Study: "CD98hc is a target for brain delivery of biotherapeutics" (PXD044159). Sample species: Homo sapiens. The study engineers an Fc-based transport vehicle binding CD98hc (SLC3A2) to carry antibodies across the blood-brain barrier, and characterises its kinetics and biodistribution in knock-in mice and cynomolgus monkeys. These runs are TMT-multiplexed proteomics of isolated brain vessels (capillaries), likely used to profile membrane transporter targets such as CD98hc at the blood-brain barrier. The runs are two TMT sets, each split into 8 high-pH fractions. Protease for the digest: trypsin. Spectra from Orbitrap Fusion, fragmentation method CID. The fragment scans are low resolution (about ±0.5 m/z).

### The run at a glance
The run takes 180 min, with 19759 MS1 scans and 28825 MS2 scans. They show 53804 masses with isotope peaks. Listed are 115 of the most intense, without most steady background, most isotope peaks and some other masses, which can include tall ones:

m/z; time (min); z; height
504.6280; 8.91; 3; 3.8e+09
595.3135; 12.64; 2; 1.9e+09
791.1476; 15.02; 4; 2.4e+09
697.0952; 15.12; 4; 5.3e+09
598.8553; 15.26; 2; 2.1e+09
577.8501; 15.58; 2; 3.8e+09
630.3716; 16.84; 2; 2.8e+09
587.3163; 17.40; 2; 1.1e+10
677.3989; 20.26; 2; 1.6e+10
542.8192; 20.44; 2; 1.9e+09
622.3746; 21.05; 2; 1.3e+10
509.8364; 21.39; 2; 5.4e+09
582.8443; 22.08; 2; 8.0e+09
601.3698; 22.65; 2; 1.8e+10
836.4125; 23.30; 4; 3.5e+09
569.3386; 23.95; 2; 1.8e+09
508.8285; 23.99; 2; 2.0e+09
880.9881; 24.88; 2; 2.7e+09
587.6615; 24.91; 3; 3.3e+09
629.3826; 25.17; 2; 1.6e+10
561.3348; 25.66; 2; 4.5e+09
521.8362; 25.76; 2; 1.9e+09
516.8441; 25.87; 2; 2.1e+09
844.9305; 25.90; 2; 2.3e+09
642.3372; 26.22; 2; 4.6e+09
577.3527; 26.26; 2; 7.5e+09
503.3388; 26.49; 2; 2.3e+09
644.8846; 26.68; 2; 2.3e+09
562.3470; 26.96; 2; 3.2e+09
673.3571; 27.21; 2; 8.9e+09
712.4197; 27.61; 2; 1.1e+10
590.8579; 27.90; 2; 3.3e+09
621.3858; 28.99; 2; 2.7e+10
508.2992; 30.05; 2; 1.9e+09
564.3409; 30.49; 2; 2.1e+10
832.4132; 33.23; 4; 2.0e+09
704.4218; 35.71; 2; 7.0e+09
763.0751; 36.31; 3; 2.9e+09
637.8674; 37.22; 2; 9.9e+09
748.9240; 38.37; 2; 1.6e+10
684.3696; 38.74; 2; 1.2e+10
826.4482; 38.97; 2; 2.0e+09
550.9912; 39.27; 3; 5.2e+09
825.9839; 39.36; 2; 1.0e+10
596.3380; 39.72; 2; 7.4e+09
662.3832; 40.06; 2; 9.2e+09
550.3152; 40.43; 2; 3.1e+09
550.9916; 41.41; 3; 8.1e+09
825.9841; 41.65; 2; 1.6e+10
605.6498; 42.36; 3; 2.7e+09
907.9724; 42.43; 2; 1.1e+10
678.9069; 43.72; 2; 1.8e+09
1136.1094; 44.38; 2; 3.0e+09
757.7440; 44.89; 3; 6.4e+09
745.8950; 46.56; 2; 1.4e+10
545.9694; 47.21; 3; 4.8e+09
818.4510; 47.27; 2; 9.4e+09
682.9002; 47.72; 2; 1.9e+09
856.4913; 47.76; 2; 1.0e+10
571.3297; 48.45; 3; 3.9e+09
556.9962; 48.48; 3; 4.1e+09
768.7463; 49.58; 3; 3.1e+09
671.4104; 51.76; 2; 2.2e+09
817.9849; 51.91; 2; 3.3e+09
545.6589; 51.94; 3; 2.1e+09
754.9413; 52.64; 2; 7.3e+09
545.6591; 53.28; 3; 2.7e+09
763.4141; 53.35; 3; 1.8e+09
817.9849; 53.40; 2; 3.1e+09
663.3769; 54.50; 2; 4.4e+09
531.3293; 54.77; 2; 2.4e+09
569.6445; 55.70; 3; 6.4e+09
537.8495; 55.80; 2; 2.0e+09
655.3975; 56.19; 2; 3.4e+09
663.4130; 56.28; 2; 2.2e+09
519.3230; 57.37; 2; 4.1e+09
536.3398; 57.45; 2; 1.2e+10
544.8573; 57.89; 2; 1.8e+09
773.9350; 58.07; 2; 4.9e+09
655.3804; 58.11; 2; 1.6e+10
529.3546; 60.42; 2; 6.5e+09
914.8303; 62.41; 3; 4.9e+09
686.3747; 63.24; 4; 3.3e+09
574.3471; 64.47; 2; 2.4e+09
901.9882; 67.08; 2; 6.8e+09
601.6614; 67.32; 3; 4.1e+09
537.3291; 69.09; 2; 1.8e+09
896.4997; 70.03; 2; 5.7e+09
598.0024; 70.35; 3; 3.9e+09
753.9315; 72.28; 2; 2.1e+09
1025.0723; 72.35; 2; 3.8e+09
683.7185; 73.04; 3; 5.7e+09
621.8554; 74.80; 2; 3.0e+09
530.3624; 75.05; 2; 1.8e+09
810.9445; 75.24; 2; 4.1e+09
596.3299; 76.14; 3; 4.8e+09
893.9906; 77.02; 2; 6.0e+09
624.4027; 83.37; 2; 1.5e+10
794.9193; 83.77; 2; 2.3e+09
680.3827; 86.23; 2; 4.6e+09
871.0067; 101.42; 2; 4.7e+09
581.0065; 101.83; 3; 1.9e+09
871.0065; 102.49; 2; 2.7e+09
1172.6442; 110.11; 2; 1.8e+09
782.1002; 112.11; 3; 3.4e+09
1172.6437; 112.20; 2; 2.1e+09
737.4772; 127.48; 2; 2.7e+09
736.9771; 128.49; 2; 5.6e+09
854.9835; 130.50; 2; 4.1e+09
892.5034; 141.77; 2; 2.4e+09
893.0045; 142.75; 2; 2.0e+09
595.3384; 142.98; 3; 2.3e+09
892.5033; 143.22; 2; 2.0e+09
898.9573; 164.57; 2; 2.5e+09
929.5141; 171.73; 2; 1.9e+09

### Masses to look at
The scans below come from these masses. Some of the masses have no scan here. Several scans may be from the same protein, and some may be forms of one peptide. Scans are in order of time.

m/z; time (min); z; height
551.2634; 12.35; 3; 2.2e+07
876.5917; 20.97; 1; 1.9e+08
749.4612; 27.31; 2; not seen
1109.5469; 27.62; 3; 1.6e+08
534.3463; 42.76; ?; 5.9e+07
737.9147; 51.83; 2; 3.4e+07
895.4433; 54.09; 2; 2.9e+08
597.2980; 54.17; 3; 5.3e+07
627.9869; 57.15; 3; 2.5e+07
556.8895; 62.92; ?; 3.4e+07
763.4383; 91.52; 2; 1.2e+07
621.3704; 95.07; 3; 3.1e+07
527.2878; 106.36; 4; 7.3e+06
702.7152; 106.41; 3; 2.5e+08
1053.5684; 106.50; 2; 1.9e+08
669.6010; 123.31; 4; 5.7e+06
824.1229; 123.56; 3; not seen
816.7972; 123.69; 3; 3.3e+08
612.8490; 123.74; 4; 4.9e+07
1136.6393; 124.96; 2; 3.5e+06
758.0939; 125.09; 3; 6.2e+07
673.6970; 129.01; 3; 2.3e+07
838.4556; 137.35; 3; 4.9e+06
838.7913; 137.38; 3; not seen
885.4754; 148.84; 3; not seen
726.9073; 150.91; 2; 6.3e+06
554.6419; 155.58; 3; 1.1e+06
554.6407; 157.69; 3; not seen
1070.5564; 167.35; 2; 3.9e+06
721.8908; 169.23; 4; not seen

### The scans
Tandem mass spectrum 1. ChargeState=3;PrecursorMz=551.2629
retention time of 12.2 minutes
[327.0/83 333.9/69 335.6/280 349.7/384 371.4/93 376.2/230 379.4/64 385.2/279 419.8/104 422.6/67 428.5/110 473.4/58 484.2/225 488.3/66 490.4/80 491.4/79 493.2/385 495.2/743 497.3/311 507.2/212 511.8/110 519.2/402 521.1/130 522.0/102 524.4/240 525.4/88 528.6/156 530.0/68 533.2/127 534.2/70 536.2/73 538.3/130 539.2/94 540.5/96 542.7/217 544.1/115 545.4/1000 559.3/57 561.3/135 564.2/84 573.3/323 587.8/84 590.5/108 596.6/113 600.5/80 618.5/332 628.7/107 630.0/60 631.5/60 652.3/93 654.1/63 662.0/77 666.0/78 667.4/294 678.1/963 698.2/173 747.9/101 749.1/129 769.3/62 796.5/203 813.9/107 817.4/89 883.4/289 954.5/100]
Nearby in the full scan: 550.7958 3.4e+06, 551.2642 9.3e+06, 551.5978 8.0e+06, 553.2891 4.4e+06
Suggested sequence: (+229.16)-C(+57.02)NGHASEC(+57.02)MK(+229.16)
Est. probability: 99%
Alternatives: none in contention
Protein: Laminin subunit gamma-1 (LAMC1, P11047)
Assignments: 349.7 -> b4++; 376.2 -> y1; 385.2 -> b5++; 419.8 -> b6-H2O++; 484.2 -> b7-H2O++; 493.2 -> b7++; 507.2 -> y2; 533.2 -> a3; 545.4 -> precursor-H2O+++; 561.3 -> b3; 573.3 -> b8++; 667.4 -> y3; 769.3 -> b5; 796.5 -> y4; 883.4 -> y5; 954.5 -> y6

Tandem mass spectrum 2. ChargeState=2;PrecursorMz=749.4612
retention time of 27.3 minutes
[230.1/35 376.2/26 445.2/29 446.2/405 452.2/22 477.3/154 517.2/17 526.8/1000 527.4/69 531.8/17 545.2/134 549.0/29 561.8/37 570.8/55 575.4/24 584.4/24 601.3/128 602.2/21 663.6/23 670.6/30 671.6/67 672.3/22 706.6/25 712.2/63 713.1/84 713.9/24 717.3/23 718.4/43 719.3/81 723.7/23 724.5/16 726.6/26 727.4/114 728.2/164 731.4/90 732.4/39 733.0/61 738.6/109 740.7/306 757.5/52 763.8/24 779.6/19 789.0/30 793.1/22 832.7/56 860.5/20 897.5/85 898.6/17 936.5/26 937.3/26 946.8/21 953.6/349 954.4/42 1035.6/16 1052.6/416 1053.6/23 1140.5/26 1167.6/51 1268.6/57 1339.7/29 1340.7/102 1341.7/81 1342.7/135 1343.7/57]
Suggested sequence: (+229.16)-TDVPVRPQK(+229.16)
Est. probability: 98%
Alternatives: none in contention
Protein: Inter-alpha-trypsin inhibitor heavy chain H5 (ITIH5, Q86UX2)
Assignments: 376.2 -> y1; 446.2 -> b2; 477.3 -> y6++; 517.2 -> a3; 526.8 -> y7++; 545.2 -> b3; 601.3 -> y3; 602.2 -> y3 isotope; 740.7 -> precursor-H2O++; 757.5 -> y4; 897.5 -> b6; 898.6 -> b6 isotope; 936.5 -> y6-NH3; 953.6 -> y6; 954.4 -> y6 isotope; 1035.6 -> y7-NH3; 1052.6 -> y7; 1053.6 -> y7 isotope; 1167.6 -> y8

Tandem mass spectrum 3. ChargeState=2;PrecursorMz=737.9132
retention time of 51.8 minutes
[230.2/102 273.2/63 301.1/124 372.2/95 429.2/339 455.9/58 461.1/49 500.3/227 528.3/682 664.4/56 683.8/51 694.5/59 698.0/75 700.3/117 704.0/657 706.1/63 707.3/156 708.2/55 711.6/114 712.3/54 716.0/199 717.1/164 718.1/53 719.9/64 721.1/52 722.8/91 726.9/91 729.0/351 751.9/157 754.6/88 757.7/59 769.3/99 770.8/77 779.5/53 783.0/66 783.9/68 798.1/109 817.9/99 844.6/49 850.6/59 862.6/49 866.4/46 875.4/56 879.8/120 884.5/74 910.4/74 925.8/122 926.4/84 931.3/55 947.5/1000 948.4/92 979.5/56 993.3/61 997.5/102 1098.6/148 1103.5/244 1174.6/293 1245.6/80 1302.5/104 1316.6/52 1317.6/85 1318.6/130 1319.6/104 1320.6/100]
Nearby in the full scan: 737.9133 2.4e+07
Suggested sequence: unidentified

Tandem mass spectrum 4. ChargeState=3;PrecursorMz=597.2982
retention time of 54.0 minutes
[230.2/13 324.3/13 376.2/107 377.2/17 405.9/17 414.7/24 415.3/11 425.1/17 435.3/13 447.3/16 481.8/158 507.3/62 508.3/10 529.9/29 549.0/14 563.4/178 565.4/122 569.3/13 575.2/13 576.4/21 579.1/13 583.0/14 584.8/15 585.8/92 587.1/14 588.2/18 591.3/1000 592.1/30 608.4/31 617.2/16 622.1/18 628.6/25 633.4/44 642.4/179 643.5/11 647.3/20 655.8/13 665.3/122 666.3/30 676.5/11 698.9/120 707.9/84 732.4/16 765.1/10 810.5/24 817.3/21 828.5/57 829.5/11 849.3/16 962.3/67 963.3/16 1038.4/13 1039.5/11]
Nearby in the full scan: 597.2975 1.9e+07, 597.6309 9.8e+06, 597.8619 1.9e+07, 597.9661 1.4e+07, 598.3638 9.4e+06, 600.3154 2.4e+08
Suggested sequence: (+229.16)-AC(+57.02)NC(+57.02)NLYGTMK(+229.16)
Est. probability: 99%
Alternatives: none in contention
Protein: Laminin subunit gamma-1 (LAMC1, P11047)
Assignments: 376.2 -> y1; 377.2 -> y1 isotope; 414.7 -> y5++; 481.8 -> b6++; 507.3 -> y2; 508.3 -> y2 isotope; 563.4 -> b7++; 591.3 -> precursor-H2O+++; 633.4 -> b9-H2O++; 642.4 -> b9++; 647.3 -> y4-H2O; 665.3 -> y4; 666.3 -> y4 isotope; 698.9 -> b10-H2O++; 707.9 -> b10++; 810.5 -> y5-H2O; 828.5 -> y5; 829.5 -> y5 isotope; 849.3 -> b5; 962.3 -> b6; 963.3 -> b6 isotope

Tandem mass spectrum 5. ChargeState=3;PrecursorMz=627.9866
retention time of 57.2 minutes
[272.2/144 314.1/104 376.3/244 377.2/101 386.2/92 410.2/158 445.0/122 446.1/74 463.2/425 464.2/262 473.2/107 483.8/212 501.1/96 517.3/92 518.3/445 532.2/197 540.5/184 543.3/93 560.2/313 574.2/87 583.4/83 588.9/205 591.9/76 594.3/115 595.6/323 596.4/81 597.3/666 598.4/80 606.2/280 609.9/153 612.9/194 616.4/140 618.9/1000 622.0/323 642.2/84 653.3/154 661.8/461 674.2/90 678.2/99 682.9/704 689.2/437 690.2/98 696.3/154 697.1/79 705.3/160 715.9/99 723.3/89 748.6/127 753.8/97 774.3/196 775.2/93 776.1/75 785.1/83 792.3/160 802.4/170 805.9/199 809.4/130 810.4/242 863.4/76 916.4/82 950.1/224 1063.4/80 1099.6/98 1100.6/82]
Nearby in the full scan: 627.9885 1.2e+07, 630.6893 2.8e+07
Suggested sequence: C(+57.02)K(+229.16)PGFFNLESSNPR
Est. probability: 99%
Alternatives: none in contention
Protein: Laminin subunit gamma-1 (LAMC1, P11047)
Assignments: 272.2 -> y2; 386.2 -> y3; 410.2 -> b5++; 473.2 -> y4; 483.8 -> b6++; 518.3 -> b2; 560.2 -> y5; 597.3 -> b8++ or b3-H2O; 606.2 -> y10++; 622.0 -> precursor-H2O+++; 661.8 -> b9++; 682.9 -> y12++; 689.2 -> y6; 690.2 -> y6 isotope; 705.3 -> b10++; 802.4 -> y7; 805.9 -> b12++; 916.4 -> y8; 1063.4 -> y9

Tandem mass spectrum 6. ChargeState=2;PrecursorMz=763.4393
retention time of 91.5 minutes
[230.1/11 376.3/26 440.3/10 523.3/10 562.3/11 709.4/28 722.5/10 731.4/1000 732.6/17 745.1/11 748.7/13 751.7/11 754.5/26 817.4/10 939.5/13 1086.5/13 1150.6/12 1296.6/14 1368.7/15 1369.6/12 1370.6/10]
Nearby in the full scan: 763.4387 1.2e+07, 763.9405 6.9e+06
Suggested sequence: (+229.16)-PLM(+15.99)TEFSVK(+229.16)
Est. probability: 90%
Alternatives: none in contention
Protein: Inter-alpha-trypsin inhibitor heavy chain H5 (ITIH5, Q86UX2)
Assignments: 376.3 -> y1; 440.3 -> b2; 709.4 -> y4; 754.5 -> precursor-H2O++; 817.4 -> b5; 1150.6 -> b8

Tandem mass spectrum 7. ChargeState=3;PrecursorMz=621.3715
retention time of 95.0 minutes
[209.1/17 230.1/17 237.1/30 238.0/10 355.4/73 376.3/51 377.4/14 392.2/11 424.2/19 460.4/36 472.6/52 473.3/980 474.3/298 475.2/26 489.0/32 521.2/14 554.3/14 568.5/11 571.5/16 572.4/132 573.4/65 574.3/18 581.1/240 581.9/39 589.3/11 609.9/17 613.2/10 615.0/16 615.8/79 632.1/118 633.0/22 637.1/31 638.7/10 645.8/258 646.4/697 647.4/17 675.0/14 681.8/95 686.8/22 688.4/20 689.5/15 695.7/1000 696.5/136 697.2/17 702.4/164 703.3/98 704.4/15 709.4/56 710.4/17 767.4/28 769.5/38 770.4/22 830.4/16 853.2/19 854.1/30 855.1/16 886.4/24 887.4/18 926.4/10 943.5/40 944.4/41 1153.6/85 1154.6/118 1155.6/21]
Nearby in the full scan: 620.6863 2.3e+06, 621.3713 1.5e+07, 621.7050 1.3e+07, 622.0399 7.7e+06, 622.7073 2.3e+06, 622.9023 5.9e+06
Suggested sequence: (+229.16)-VMIEPSGPIHVPK(+229.16)
Est. probability: 99%
Alternatives: none in contention
Protein: Nephronectin (NPNT, Q6UXI9)
Assignments: 376.3 -> y1; 377.4 -> y1 isotope; 473.3 -> y2; 474.3 -> y2 isotope; 489.0 -> y7++; 572.4 -> y3; 573.4 -> b3; 574.3 -> b3 isotope; 581.1 -> y9++; 645.8 -> b10++ or y10++; 695.7 -> b11++; 702.4 -> b4; 703.3 -> b4 isotope; 709.4 -> y4; 710.4 -> y4 isotope; 767.4 -> y12++; 886.4 -> b6; 943.5 -> b7; 1153.6 -> b9

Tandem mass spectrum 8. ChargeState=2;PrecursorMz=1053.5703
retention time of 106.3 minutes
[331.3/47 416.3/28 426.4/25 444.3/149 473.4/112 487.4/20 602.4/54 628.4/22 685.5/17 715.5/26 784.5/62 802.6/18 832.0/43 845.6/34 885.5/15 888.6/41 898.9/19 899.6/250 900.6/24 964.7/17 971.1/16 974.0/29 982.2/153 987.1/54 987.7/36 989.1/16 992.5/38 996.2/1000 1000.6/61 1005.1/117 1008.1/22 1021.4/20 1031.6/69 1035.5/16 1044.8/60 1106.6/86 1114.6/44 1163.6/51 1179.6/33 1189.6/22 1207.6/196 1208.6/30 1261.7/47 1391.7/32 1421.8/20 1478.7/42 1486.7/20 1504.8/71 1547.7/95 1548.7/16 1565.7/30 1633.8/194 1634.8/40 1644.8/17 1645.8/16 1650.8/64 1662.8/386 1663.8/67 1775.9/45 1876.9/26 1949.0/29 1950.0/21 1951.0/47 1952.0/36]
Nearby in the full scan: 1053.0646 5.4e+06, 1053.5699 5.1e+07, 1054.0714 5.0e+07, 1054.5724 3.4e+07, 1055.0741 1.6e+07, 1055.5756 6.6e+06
Suggested sequence: (+229.16)-TLPSGC(+57.02)FNTPSIEK(+229.16)P
Est. probability: 99%
Alternatives: none in contention
Protein: Laminin subunit gamma-1 (LAMC1, P11047)
Assignments: 331.3 -> b1; 416.3 -> a2; 426.4 -> b2-H2O; 444.3 -> b2; 473.4 -> y2; 602.4 -> y3; 628.4 -> b4; 685.5 -> b5; 715.5 -> y4; 784.5 -> y5-H2O; 802.6 -> y5; 832.0 -> y13++; 845.6 -> b6; 888.6 -> y14++; 899.6 -> y6; 900.6 -> y6 isotope; 992.5 -> b7; 996.2 -> b14++; 1000.6 -> y7; 1044.8 -> precursor-H2O++; 1106.6 -> b8; 1114.6 -> y8; 1179.6 -> a9; 1189.6 -> b9-H2O; 1207.6 -> b9; 1208.6 -> b9 isotope; 1261.7 -> y9; 1391.7 -> b11; 1421.8 -> y10; 1478.7 -> y11; 1486.7 -> b12-H2O; 1504.8 -> b12; 1547.7 -> y12-H2O; 1548.7 -> y12-H2O isotope; 1565.7 -> y12; 1633.8 -> b13; 1634.8 -> b13 isotope; 1644.8 -> y13-H2O; 1662.8 -> y13; 1663.8 -> y13 isotope; 1775.9 -> y14

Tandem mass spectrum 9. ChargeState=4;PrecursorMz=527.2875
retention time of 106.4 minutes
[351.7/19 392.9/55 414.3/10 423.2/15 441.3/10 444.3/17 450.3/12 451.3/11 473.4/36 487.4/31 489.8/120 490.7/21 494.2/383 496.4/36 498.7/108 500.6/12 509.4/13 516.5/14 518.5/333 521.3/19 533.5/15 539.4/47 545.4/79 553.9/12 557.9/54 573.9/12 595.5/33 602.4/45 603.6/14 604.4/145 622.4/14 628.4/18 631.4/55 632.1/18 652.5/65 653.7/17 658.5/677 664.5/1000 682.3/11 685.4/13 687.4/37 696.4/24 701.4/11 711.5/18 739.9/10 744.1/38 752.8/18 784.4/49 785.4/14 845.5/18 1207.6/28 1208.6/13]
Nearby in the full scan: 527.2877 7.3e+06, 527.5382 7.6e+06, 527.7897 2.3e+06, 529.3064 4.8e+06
Same neutral mass as scan 8, at another charge and at about the same time. Recurring here: that scan's b9, y2 and y3.
Suggested sequence: (+229.16)-TLPSGC(+57.02)FNTPSIEK(+229.16)P
Est. probability: 90%
Alternatives: none in contention
Protein: Laminin subunit gamma-1 (LAMC1, P11047)
Assignments: 473.4 -> y2; 557.9 -> y8++; 595.5 -> b9-H2O++; 602.4 -> y3; 603.6 -> y3 isotope; 604.4 -> b9++; 631.4 -> y9++; 687.4 -> b11-H2O++; 696.4 -> b11++; 744.1 -> b12-H2O++; 784.4 -> y5-H2O; 785.4 -> y5-H2O isotope; 1207.6 -> b9; 1208.6 -> b9 isotope

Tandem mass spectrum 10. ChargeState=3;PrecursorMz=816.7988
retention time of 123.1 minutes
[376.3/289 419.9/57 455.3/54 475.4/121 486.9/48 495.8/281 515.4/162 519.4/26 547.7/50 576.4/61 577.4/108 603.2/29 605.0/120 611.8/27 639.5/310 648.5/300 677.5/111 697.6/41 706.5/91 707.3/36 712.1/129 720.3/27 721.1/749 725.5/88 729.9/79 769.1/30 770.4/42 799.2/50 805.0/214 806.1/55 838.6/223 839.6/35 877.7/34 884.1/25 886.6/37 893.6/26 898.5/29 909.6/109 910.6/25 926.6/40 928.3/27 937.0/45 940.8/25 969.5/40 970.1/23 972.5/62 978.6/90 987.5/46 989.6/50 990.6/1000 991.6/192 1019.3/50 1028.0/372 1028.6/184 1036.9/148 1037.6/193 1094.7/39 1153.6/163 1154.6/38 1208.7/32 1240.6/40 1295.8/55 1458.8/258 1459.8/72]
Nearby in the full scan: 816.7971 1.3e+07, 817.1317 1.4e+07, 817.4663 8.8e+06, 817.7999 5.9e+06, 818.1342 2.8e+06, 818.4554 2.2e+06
Suggested sequence: (+229.16)-VSVPLIAQGNSYPSETTVK(+229.16)
Est. probability: 99%
Alternatives: none in contention
Protein: Laminin subunit gamma-1 (LAMC1, P11047)
Assignments: 376.3 -> y1; 475.4 -> y2; 495.8 -> y7++; 515.4 -> b3; 576.4 -> y3; 577.4 -> y8++; 605.0 -> b10++; 639.5 -> b11-H2O++; 648.5 -> b11++; 677.5 -> y4; 706.5 -> y11++; 721.1 -> b12-H2O++; 725.5 -> b5; 729.9 -> b12++; 770.4 -> y12++; 838.6 -> b6; 839.6 -> b6 isotope; 886.6 -> b15++; 893.6 -> y6; 909.6 -> b7; 910.6 -> b7 isotope; 937.0 -> b16++; 972.5 -> y7-H2O; 978.6 -> b17-H2O++; 987.5 -> b17++; 990.6 -> y7; 991.6 -> y7 isotope; 1028.0 -> b18-H2O++; 1036.9 -> b18++; 1094.7 -> b9; 1153.6 -> y8; 1154.6 -> y8 isotope; 1208.7 -> b10; 1240.6 -> y9; 1295.8 -> b11; 1458.8 -> b12; 1459.8 -> b12 isotope

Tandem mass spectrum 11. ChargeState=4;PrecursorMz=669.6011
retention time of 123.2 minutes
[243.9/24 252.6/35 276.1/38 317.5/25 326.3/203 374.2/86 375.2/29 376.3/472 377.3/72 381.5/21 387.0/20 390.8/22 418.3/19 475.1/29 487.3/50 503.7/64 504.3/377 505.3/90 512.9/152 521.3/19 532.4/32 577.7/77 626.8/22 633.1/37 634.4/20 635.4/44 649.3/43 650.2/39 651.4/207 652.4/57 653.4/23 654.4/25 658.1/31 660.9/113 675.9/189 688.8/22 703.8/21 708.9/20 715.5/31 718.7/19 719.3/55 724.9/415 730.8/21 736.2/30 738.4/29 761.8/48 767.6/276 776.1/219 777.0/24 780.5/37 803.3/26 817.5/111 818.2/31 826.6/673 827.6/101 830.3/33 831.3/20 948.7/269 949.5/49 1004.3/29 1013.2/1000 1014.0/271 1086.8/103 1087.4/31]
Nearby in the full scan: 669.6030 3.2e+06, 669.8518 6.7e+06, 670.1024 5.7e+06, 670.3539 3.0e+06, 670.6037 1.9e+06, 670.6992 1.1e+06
Suggested sequence: LHEATDYPWRPALTPFEFQK(+229.16)
Est. probability: 99%
Alternatives: none in contention
Protein: Laminin subunit gamma-1 (LAMC1, P11047)
Assignments: 326.3 -> y3++; 376.3 -> y1; 377.3 -> y1 isotope; 487.3 -> y2-NH3; 504.3 -> y2; 505.3 -> y2 isotope; 512.9 -> y6++; 634.4 -> y3-NH3; 635.4 -> b10++; 649.3 -> b6-H2O; 651.4 -> y3; 652.4 -> y3 isotope; 675.9 -> b17+++; 724.9 -> b18+++; 767.6 -> b19+++ or b13-NH3++; 776.1 -> b13++; 780.5 -> y4; 817.5 -> b14-H2O++; 826.6 -> b14++; 830.3 -> b7; 831.3 -> b7 isotope; 948.7 -> b16++; 1013.2 -> b17++; 1086.8 -> b18++

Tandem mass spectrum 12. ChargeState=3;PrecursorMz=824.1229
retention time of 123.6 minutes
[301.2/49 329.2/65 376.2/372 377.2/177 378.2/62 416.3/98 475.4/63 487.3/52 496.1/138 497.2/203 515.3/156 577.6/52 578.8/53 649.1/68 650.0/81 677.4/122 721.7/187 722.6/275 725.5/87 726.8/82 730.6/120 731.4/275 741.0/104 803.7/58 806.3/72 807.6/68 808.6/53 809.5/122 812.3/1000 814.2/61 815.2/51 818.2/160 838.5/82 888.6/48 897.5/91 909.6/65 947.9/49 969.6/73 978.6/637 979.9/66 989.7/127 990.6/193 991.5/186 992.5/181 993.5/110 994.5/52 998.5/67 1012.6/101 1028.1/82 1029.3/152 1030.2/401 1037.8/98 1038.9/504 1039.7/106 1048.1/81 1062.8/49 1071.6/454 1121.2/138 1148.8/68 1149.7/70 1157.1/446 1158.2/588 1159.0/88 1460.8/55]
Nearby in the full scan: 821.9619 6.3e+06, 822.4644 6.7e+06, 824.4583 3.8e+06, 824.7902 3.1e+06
Suggested sequence: unassigned

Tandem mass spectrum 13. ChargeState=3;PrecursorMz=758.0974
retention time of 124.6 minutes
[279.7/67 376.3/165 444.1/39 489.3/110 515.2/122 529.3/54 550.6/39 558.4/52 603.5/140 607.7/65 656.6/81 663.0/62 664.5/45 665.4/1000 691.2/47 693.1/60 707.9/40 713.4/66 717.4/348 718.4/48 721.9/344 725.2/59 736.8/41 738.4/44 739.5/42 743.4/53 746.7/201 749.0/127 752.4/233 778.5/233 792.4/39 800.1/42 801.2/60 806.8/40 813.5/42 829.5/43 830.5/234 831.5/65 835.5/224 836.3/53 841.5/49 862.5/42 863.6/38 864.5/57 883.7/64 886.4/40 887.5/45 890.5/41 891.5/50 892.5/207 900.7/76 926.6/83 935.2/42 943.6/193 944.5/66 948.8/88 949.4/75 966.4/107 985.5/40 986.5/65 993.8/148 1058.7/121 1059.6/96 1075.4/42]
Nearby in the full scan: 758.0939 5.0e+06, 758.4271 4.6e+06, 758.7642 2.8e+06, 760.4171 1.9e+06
Suggested sequence: (+229.16)-GRDTLQEANDILNNLK(+229.16)
Est. probability: 99%
Alternatives: none in contention
Protein: Laminin subunit gamma-1 (LAMC1, P11047)
Assignments: 376.3 -> y1; 489.3 -> y2; 515.2 -> b7++; 558.4 -> b3; 603.5 -> y3; 665.4 -> b10++; 717.4 -> y4; 718.4 -> y4 isotope; 721.9 -> b11++; 752.4 -> precursor-H2O+++; 778.5 -> b12++; 813.5 -> y5-NH3; 830.5 -> y5; 831.5 -> y5 isotope; 835.5 -> b13++; 892.5 -> b14++; 926.6 -> y6-NH3; 943.6 -> y6; 944.5 -> y6 isotope; 948.8 -> b15++; 993.8 -> y15++; 1058.7 -> y7; 1059.6 -> y7 isotope

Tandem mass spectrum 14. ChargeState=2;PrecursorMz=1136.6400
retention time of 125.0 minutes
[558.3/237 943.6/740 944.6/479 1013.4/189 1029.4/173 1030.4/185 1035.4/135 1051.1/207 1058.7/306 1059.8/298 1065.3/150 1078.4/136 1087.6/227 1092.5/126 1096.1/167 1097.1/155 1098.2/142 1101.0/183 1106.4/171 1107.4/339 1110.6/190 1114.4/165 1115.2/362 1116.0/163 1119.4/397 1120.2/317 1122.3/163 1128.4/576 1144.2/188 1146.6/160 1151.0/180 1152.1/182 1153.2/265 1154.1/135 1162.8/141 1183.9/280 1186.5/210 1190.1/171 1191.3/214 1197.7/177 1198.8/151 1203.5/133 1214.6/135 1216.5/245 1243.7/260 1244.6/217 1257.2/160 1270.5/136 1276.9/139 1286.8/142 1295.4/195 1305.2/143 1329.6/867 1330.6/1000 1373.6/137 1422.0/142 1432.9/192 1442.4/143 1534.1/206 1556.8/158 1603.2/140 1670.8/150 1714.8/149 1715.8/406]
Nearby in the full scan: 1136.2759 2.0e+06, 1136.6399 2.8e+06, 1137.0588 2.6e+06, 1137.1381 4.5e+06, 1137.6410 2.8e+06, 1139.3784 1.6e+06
Same neutral mass as scan 13, in a different charge state and at about the same time. Shared peaks include that scan's b3, y6 and y7.
Suggested sequence: (+229.16)-GRDTLQEANDILNNLK(+229.16)
Est. probability: 90%
Alternatives: none in contention
Protein: Laminin subunit gamma-1 (LAMC1, P11047)
Assignments: 558.3 -> b3; 943.6 -> y6; 944.6 -> y6 isotope; 1029.4 -> b7; 1058.7 -> y7; 1214.6 -> b9; 1243.7 -> y9; 1244.6 -> y9 isotope; 1329.6 -> b10; 1714.8 -> y13

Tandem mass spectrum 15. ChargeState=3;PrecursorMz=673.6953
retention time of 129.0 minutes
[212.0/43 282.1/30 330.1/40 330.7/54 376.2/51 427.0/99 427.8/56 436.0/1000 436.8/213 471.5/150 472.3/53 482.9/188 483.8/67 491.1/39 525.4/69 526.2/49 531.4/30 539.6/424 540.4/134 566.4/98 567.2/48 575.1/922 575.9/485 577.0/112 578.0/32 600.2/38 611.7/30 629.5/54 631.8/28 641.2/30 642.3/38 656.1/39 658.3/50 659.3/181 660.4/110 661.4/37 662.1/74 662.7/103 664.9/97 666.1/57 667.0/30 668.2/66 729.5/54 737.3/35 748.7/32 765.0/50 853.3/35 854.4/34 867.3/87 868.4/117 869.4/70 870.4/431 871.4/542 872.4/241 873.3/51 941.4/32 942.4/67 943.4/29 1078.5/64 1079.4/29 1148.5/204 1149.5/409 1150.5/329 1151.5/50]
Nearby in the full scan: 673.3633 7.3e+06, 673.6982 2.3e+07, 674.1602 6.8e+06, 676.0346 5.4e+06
Suggested sequence: (+229.16)-DGFFGN(+0.98)PLAPNPADK(+229.16)
Est. probability: 60%
Alternatives: (+229.16)-DGFFGNPLAPNPADK(+229.16) as its M+1 isotope (prob. 10%); (+229.16)-DGFFGNPLAPN(+0.98)PADK(+229.16) (prob. 5%)
Protein: Laminin subunit gamma-1 (LAMC1, P11047), if the peptide is right
Assignments under the best match: 376.2 -> y1; 436.0 -> y6++; 471.5 -> y7++; 491.1 -> y2; 539.6 -> b8++; 566.4 -> b9-H2O++; 575.1 -> b9++; 641.2 -> y4-H2O; 642.3 -> y4-NH3; 659.3 -> y4; 662.7 -> y11++; 729.5 -> b12++; 765.0 -> b13++; 868.4 -> b6; 869.4 -> b6 isotope; 870.4 -> y6; 941.4 -> y7; 1078.5 -> b8; 1079.4 -> b8 isotope; 1149.5 -> b9; 1150.5 -> b9 isotope

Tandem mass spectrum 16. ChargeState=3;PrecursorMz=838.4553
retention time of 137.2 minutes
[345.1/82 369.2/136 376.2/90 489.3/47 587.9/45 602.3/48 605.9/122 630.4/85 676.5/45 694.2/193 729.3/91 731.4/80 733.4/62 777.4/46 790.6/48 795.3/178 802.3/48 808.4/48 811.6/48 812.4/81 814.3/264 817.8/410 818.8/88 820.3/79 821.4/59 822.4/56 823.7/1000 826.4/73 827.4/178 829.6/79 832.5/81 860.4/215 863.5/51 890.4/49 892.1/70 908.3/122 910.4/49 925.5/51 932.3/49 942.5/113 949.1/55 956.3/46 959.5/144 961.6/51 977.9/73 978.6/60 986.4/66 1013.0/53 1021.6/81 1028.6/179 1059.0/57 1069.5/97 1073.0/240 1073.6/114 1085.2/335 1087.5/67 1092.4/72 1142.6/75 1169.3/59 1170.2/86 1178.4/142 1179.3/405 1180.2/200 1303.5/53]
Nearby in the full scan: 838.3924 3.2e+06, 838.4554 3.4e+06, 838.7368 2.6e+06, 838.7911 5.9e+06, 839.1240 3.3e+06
Suggested sequence: (+229.16)-DLTATEVQSETALLTWRPPR
Est. probability: 99%
Alternatives: none in contention
Protein: Tenascin (TNC, P24821)
Assignments: 345.1 -> b1; 369.2 -> y3; 605.9 -> y10++; 630.4 -> b4; 729.3 -> b12-H2O++; 731.4 -> b5; 795.3 -> y6-NH3 or b13++; 812.4 -> y6; 827.4 -> y14++; 860.4 -> b6; 892.1 -> y15++; 925.5 -> y7; 942.5 -> y16++; 959.5 -> b7; 1021.6 -> y8-NH3; 1028.6 -> y18++; 1069.5 -> b8-H2O; 1073.0 -> b17++; 1085.2 -> y19++; 1087.5 -> b8; 1170.2 -> b19++; 1303.5 -> b10

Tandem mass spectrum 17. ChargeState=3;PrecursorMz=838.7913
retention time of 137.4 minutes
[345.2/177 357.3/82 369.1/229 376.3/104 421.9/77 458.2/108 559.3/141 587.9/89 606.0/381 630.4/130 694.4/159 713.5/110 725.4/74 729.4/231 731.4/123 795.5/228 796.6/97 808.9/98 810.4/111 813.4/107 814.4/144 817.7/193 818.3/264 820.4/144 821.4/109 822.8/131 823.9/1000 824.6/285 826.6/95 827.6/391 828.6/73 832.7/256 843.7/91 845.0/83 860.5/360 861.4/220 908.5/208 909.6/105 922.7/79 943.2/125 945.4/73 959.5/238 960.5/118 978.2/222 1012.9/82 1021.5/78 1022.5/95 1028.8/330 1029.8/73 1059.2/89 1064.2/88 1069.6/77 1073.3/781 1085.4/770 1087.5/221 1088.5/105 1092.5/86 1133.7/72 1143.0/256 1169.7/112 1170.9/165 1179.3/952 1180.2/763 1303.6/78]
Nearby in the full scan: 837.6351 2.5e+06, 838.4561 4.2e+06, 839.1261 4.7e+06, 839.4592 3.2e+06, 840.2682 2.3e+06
Suggested sequence: (+229.16)-DLTATEVQSETALLTWRPPR as its M+1 isotope
Est. probability: 90%
Alternatives: none in contention
Protein: Tenascin (TNC, P24821)
Assignments: 345.2 -> b1; 369.1 -> y3; 458.2 -> b2; 559.3 -> b3; 606.0 -> y10++; 630.4 -> b4; 729.4 -> b12-H2O++; 731.4 -> b5; 827.6 -> y14++; 832.7 -> precursor-H2O+++; 860.5 -> b6; 861.4 -> b6 isotope; 908.5 -> y7-NH3; 909.6 -> y7-NH3 isotope; 959.5 -> b7; 960.5 -> b7 isotope; 978.2 -> y17++; 1021.5 -> y8-NH3; 1028.8 -> y18++; 1064.2 -> b17-H2O++; 1069.6 -> b8-H2O; 1073.3 -> b17++; 1085.4 -> y19++; 1087.5 -> b8; 1088.5 -> b8 isotope; 1303.6 -> b10

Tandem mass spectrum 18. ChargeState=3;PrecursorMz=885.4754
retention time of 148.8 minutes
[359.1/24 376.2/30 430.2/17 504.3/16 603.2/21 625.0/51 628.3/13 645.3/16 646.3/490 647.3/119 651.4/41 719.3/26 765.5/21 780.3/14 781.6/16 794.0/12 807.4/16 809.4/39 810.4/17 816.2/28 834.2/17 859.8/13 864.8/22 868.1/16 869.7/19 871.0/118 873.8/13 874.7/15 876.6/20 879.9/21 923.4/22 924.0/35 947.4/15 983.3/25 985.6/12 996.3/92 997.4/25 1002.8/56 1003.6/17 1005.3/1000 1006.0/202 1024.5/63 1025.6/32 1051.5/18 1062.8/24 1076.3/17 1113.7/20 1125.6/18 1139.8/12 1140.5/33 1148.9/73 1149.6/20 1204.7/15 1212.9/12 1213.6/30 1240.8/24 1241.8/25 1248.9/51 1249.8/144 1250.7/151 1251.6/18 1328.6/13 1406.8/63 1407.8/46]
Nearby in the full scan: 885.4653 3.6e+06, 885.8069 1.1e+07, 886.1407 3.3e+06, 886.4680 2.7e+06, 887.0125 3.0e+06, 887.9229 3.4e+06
Against scan 11, the neutral mass is about 20.97 Da lighter. The peaks in common include that scan's y1 and y3. Shifted by that mass, divided by the ion's charge: that scan's b7 to 809.4 (b5 here), b10++ to 625.0 (b8++ here), b13++ to 765.5 (b11++ here), b14++ to 816.2 (b12++ here), b17++ to 1002.8 (b15++ here).
Suggested sequence: (+229.16)-EATDYPWRPALTPFEFQK(+229.16)
Est. probability: 99%
Alternatives: none in contention
Protein: Laminin subunit gamma-1 (LAMC1, P11047)
Assignments: 376.2 -> y1; 625.0 -> b8++; 646.3 -> b4; 647.3 -> b4 isotope; 651.4 -> y3; 765.5 -> b11++; 809.4 -> b5; 810.4 -> b5 isotope; 816.2 -> b12++; 923.4 -> y13++; 996.3 -> y14-H2O++; 1002.8 -> b15++; 1005.3 -> y14++; 1024.5 -> y6; 1025.6 -> y6 isotope; 1062.8 -> y15++; 1148.9 -> y17++; 1406.8 -> y10; 1407.8 -> y10 isotope

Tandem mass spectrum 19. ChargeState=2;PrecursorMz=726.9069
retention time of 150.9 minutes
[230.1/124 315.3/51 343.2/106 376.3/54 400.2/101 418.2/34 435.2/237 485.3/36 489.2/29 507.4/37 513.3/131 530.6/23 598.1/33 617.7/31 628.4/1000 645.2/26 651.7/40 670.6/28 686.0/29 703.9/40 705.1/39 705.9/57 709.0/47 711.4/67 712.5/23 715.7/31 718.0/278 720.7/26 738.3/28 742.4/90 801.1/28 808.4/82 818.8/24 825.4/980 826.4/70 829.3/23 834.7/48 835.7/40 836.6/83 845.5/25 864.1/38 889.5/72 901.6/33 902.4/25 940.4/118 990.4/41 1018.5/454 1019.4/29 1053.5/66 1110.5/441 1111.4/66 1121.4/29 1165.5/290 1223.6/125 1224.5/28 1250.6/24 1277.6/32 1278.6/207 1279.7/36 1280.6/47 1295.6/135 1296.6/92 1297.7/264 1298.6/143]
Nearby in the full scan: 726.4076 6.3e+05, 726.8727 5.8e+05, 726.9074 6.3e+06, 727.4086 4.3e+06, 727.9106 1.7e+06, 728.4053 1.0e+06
Suggested sequence: (+229.16)-LGIDNFEFIR
Est. probability: 99%
Alternatives: none in contention
Protein: Protein kinase C eta type (PRKCH, P24723)
Assignments: 315.3 -> a1; 343.2 -> b1; 400.2 -> b2; 418.2 -> y3-NH3; 435.2 -> y3; 485.3 -> a3; 513.3 -> b3; 628.4 -> b4; 711.4 -> y5; 712.5 -> y5 isotope; 718.0 -> precursor-H2O++; 742.4 -> b5; 808.4 -> y6-NH3; 825.4 -> y6; 826.4 -> y6 isotope; 889.5 -> b6; 940.4 -> y7; 1018.5 -> b7; 1019.4 -> b7 isotope; 1053.5 -> y8; 1110.5 -> y9; 1111.4 -> y9 isotope; 1165.5 -> b8; 1250.6 -> a9; 1278.6 -> b9; 1279.7 -> b9 isotope

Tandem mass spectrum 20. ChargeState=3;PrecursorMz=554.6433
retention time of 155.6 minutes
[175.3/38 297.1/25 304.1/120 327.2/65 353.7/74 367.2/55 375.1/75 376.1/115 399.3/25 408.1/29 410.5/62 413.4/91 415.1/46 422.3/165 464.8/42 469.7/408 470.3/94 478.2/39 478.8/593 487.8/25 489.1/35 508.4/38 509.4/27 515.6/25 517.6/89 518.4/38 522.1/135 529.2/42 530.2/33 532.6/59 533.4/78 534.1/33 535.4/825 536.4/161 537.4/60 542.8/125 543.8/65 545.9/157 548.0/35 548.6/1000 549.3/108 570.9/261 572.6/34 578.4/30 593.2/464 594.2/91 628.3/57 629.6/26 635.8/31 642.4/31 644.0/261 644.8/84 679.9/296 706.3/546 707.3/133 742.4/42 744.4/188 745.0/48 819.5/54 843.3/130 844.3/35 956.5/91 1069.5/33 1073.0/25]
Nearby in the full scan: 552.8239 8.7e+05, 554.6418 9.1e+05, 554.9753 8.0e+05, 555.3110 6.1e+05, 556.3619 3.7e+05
Suggested sequence: (+229.16)-LDAVNTLLAM(+15.99)AER
Est. probability: 99%
Alternatives: none in contention
Protein: Myoferlin (MYOF, Q9NZM1)
Assignments: 297.1 -> y5++; 304.1 -> y2; 353.7 -> y6++; 375.1 -> y3; 413.4 -> b6-H2O++; 422.3 -> b6++; 469.7 -> b7-H2O++; 478.8 -> b7++; 517.6 -> y9++; 522.1 -> y4; 529.2 -> b3; 535.4 -> b8++; 548.6 -> precursor-H2O+++; 570.9 -> b9++; 593.2 -> y5; 594.2 -> y5 isotope; 628.3 -> b4; 679.9 -> b11++; 706.3 -> y6; 707.3 -> y6 isotope; 742.4 -> b5; 744.4 -> b12++; 819.5 -> y7; 843.3 -> b6; 844.3 -> b6 isotope; 956.5 -> b7; 1069.5 -> b8

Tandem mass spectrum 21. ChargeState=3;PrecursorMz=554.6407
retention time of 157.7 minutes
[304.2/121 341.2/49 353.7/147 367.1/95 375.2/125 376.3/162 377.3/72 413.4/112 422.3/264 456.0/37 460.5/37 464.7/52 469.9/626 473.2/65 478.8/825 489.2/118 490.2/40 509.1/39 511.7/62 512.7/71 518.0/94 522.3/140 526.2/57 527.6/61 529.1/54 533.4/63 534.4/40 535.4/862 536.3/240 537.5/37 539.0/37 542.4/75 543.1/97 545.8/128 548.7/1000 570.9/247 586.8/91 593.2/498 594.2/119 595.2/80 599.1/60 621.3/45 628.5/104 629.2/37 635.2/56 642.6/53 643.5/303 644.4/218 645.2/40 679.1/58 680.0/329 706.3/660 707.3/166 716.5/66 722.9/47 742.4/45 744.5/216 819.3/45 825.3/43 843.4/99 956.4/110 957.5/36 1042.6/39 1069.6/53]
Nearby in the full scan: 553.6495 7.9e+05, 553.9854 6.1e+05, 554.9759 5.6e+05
The same precursor as scan 20, but 2 min later. Shared peaks include scan 20's b12++, y2, y3, y4, y5, y6, y6++ and y9++.
Suggested sequence: (+229.16)-LDAVNTLLAM(+15.99)AER
Est. probability: 99%
Alternatives: none in contention
Protein: Myoferlin (MYOF, Q9NZM1)
Assignments: 304.2 -> y2; 353.7 -> y6++; 375.2 -> y3; 413.4 -> b6-H2O++; 422.3 -> b6++; 469.9 -> b7-H2O++; 478.8 -> b7++; 518.0 -> y9++; 522.3 -> y4; 535.4 -> b8++; 548.7 -> precursor-H2O+++; 570.9 -> b9++; 593.2 -> y5; 594.2 -> y5 isotope; 628.5 -> b4; 680.0 -> b11++; 706.3 -> y6; 707.3 -> y6 isotope; 742.4 -> b5; 744.5 -> b12++; 843.4 -> b6; 956.4 -> b7; 957.5 -> b7 isotope; 1069.6 -> b8

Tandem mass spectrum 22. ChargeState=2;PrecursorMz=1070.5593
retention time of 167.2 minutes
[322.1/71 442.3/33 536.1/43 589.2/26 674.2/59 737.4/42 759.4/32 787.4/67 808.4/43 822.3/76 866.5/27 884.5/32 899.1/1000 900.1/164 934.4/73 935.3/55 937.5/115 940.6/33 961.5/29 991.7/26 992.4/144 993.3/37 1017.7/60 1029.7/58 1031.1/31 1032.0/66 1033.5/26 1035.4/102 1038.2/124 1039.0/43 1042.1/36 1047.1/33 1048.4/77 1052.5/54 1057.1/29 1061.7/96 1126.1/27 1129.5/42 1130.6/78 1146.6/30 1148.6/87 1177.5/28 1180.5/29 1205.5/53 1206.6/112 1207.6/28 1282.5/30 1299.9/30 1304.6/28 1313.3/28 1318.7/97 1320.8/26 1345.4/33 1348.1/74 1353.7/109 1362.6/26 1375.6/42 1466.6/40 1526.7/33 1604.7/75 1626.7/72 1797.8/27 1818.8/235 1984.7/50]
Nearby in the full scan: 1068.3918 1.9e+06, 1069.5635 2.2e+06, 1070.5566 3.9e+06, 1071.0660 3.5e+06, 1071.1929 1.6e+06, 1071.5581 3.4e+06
Suggested sequence: (+229.16)-GQVC(+57.02)IFTIGIGNDVDFR
Est. probability: 99%
Alternatives: none in contention
Protein: Inter-alpha-trypsin inhibitor heavy chain H5 (ITIH5, Q86UX2)
Assignments: 322.1 -> y2; 536.1 -> y4; 674.2 -> b4; 759.4 -> a5; 787.4 -> b5; 822.3 -> y7; 934.4 -> b6; 992.4 -> y9; 993.3 -> y9 isotope; 1035.4 -> b7; 1061.7 -> precursor-H2O++; 1130.6 -> b8-H2O; 1148.6 -> b8; 1177.5 -> a9; 1205.5 -> b9; 1206.6 -> y11; 1207.6 -> y11 isotope; 1318.7 -> b10; 1353.7 -> y12; 1375.6 -> b11; 1466.6 -> y13; 1604.7 -> b13; 1626.7 -> y14; 1818.8 -> b15

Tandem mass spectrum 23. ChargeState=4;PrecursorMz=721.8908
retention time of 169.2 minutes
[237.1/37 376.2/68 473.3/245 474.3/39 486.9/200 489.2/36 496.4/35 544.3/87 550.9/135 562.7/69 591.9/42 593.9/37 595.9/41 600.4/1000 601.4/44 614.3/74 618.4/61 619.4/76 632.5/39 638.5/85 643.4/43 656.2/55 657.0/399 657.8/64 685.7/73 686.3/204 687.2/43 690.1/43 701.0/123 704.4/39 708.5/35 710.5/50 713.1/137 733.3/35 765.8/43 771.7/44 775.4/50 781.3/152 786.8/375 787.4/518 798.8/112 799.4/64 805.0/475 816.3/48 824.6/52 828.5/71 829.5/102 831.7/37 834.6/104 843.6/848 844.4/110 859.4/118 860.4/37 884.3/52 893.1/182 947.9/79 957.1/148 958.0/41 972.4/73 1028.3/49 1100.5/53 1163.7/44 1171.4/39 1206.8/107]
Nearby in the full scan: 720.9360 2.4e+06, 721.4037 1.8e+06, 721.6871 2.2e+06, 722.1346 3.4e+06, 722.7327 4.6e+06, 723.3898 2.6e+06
Suggested sequence: (+229.16)-EQSIGDIQVLN(+0.98)GYFVHYFAPK(+229.16)
Est. probability: 95%
Alternatives: none in contention
Protein: Inter-alpha-trypsin inhibitor heavy chain H5 (ITIH5, Q86UX2)
Assignments: 237.1 -> y2++; 376.2 -> y1; 473.3 -> y2; 474.3 -> y2 isotope; 486.9 -> y10+++ or b7++; 544.3 -> y3; 550.9 -> b8++; 600.4 -> b9++; 619.4 -> y8++; 638.5 -> y14+++; 657.0 -> b10++; 701.0 -> y9++; 786.8 -> y11++; 824.6 -> b13++; 843.6 -> y12++; 859.4 -> b6; 860.4 -> b6 isotope; 893.1 -> y13++; 957.1 -> y14++; 972.4 -> b7; 1100.5 -> b8; 1206.8 -> b19++

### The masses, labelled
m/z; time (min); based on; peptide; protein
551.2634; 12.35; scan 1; (+229.16)-C(+57.02)NGHASEC(+57.02)MK(+229.16); LAMC1
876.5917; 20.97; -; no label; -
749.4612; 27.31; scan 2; (+229.16)-TDVPVRPQK(+229.16); ITIH5
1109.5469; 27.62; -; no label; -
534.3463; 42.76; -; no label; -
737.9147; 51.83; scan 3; no label; -
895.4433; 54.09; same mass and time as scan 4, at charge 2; (+229.16)-AC(+57.02)NC(+57.02)NLYGTMK(+229.16); LAMC1
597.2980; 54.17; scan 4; (+229.16)-AC(+57.02)NC(+57.02)NLYGTMK(+229.16); LAMC1
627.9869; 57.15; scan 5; C(+57.02)K(+229.16)PGFFNLESSNPR; LAMC1
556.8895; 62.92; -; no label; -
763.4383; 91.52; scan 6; (+229.16)-PLM(+15.99)TEFSVK(+229.16); ITIH5
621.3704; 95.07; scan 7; (+229.16)-VMIEPSGPIHVPK(+229.16); NPNT
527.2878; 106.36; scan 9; (+229.16)-TLPSGC(+57.02)FNTPSIEK(+229.16)P; LAMC1
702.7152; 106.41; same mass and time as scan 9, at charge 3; (+229.16)-TLPSGC(+57.02)FNTPSIEK(+229.16)P; LAMC1
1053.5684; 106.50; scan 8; (+229.16)-TLPSGC(+57.02)FNTPSIEK(+229.16)P; LAMC1
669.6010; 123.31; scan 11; LHEATDYPWRPALTPFEFQK(+229.16); LAMC1
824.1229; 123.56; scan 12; no label; -
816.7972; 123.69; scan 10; (+229.16)-VSVPLIAQGNSYPSETTVK(+229.16); LAMC1
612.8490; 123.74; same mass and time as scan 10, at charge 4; (+229.16)-VSVPLIAQGNSYPSETTVK(+229.16); LAMC1
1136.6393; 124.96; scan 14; (+229.16)-GRDTLQEANDILNNLK(+229.16); LAMC1
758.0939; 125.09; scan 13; (+229.16)-GRDTLQEANDILNNLK(+229.16); LAMC1
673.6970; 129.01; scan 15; (+229.16)-DGFFGN(+0.98)PLAPNPADK(+229.16) (uncertain); LAMC1, if the peptide is right
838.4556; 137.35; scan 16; (+229.16)-DLTATEVQSETALLTWRPPR; TNC
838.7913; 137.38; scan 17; (+229.16)-DLTATEVQSETALLTWRPPR as its M+1 isotope; TNC
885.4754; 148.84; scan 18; (+229.16)-EATDYPWRPALTPFEFQK(+229.16); LAMC1
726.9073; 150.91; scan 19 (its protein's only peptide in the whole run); (+229.16)-LGIDNFEFIR; PRKCH (rests on one peptide)
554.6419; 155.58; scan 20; (+229.16)-LDAVNTLLAM(+15.99)AER; MYOF
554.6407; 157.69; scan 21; (+229.16)-LDAVNTLLAM(+15.99)AER; MYOF
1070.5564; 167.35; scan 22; (+229.16)-GQVC(+57.02)IFTIGIGNDVDFR; ITIH5
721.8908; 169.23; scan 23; (+229.16)-EQSIGDIQVLN(+0.98)GYFVHYFAPK(+229.16); ITIH5

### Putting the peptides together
- Scans 1, 4, 5, 8, 9, 10, 11, 13, 14 and 18: 8 peptides of Laminin subunit gamma-1 (LAMC1, P11047). These scans cover residues 288-297, 477-490, 604-622, 627-646, 883-893, 1356-1371 and 1595-1609 of its 1609 residues. Scan 15 may belong here too.
- Scans 2, 6, 22 and 23: 4 peptides of Inter-alpha-trypsin inhibitor heavy chain H5 (ITIH5, Q86UX2). These scans cover residues 49-57, 267-287, 429-445 and 543-551 of its 942 residues.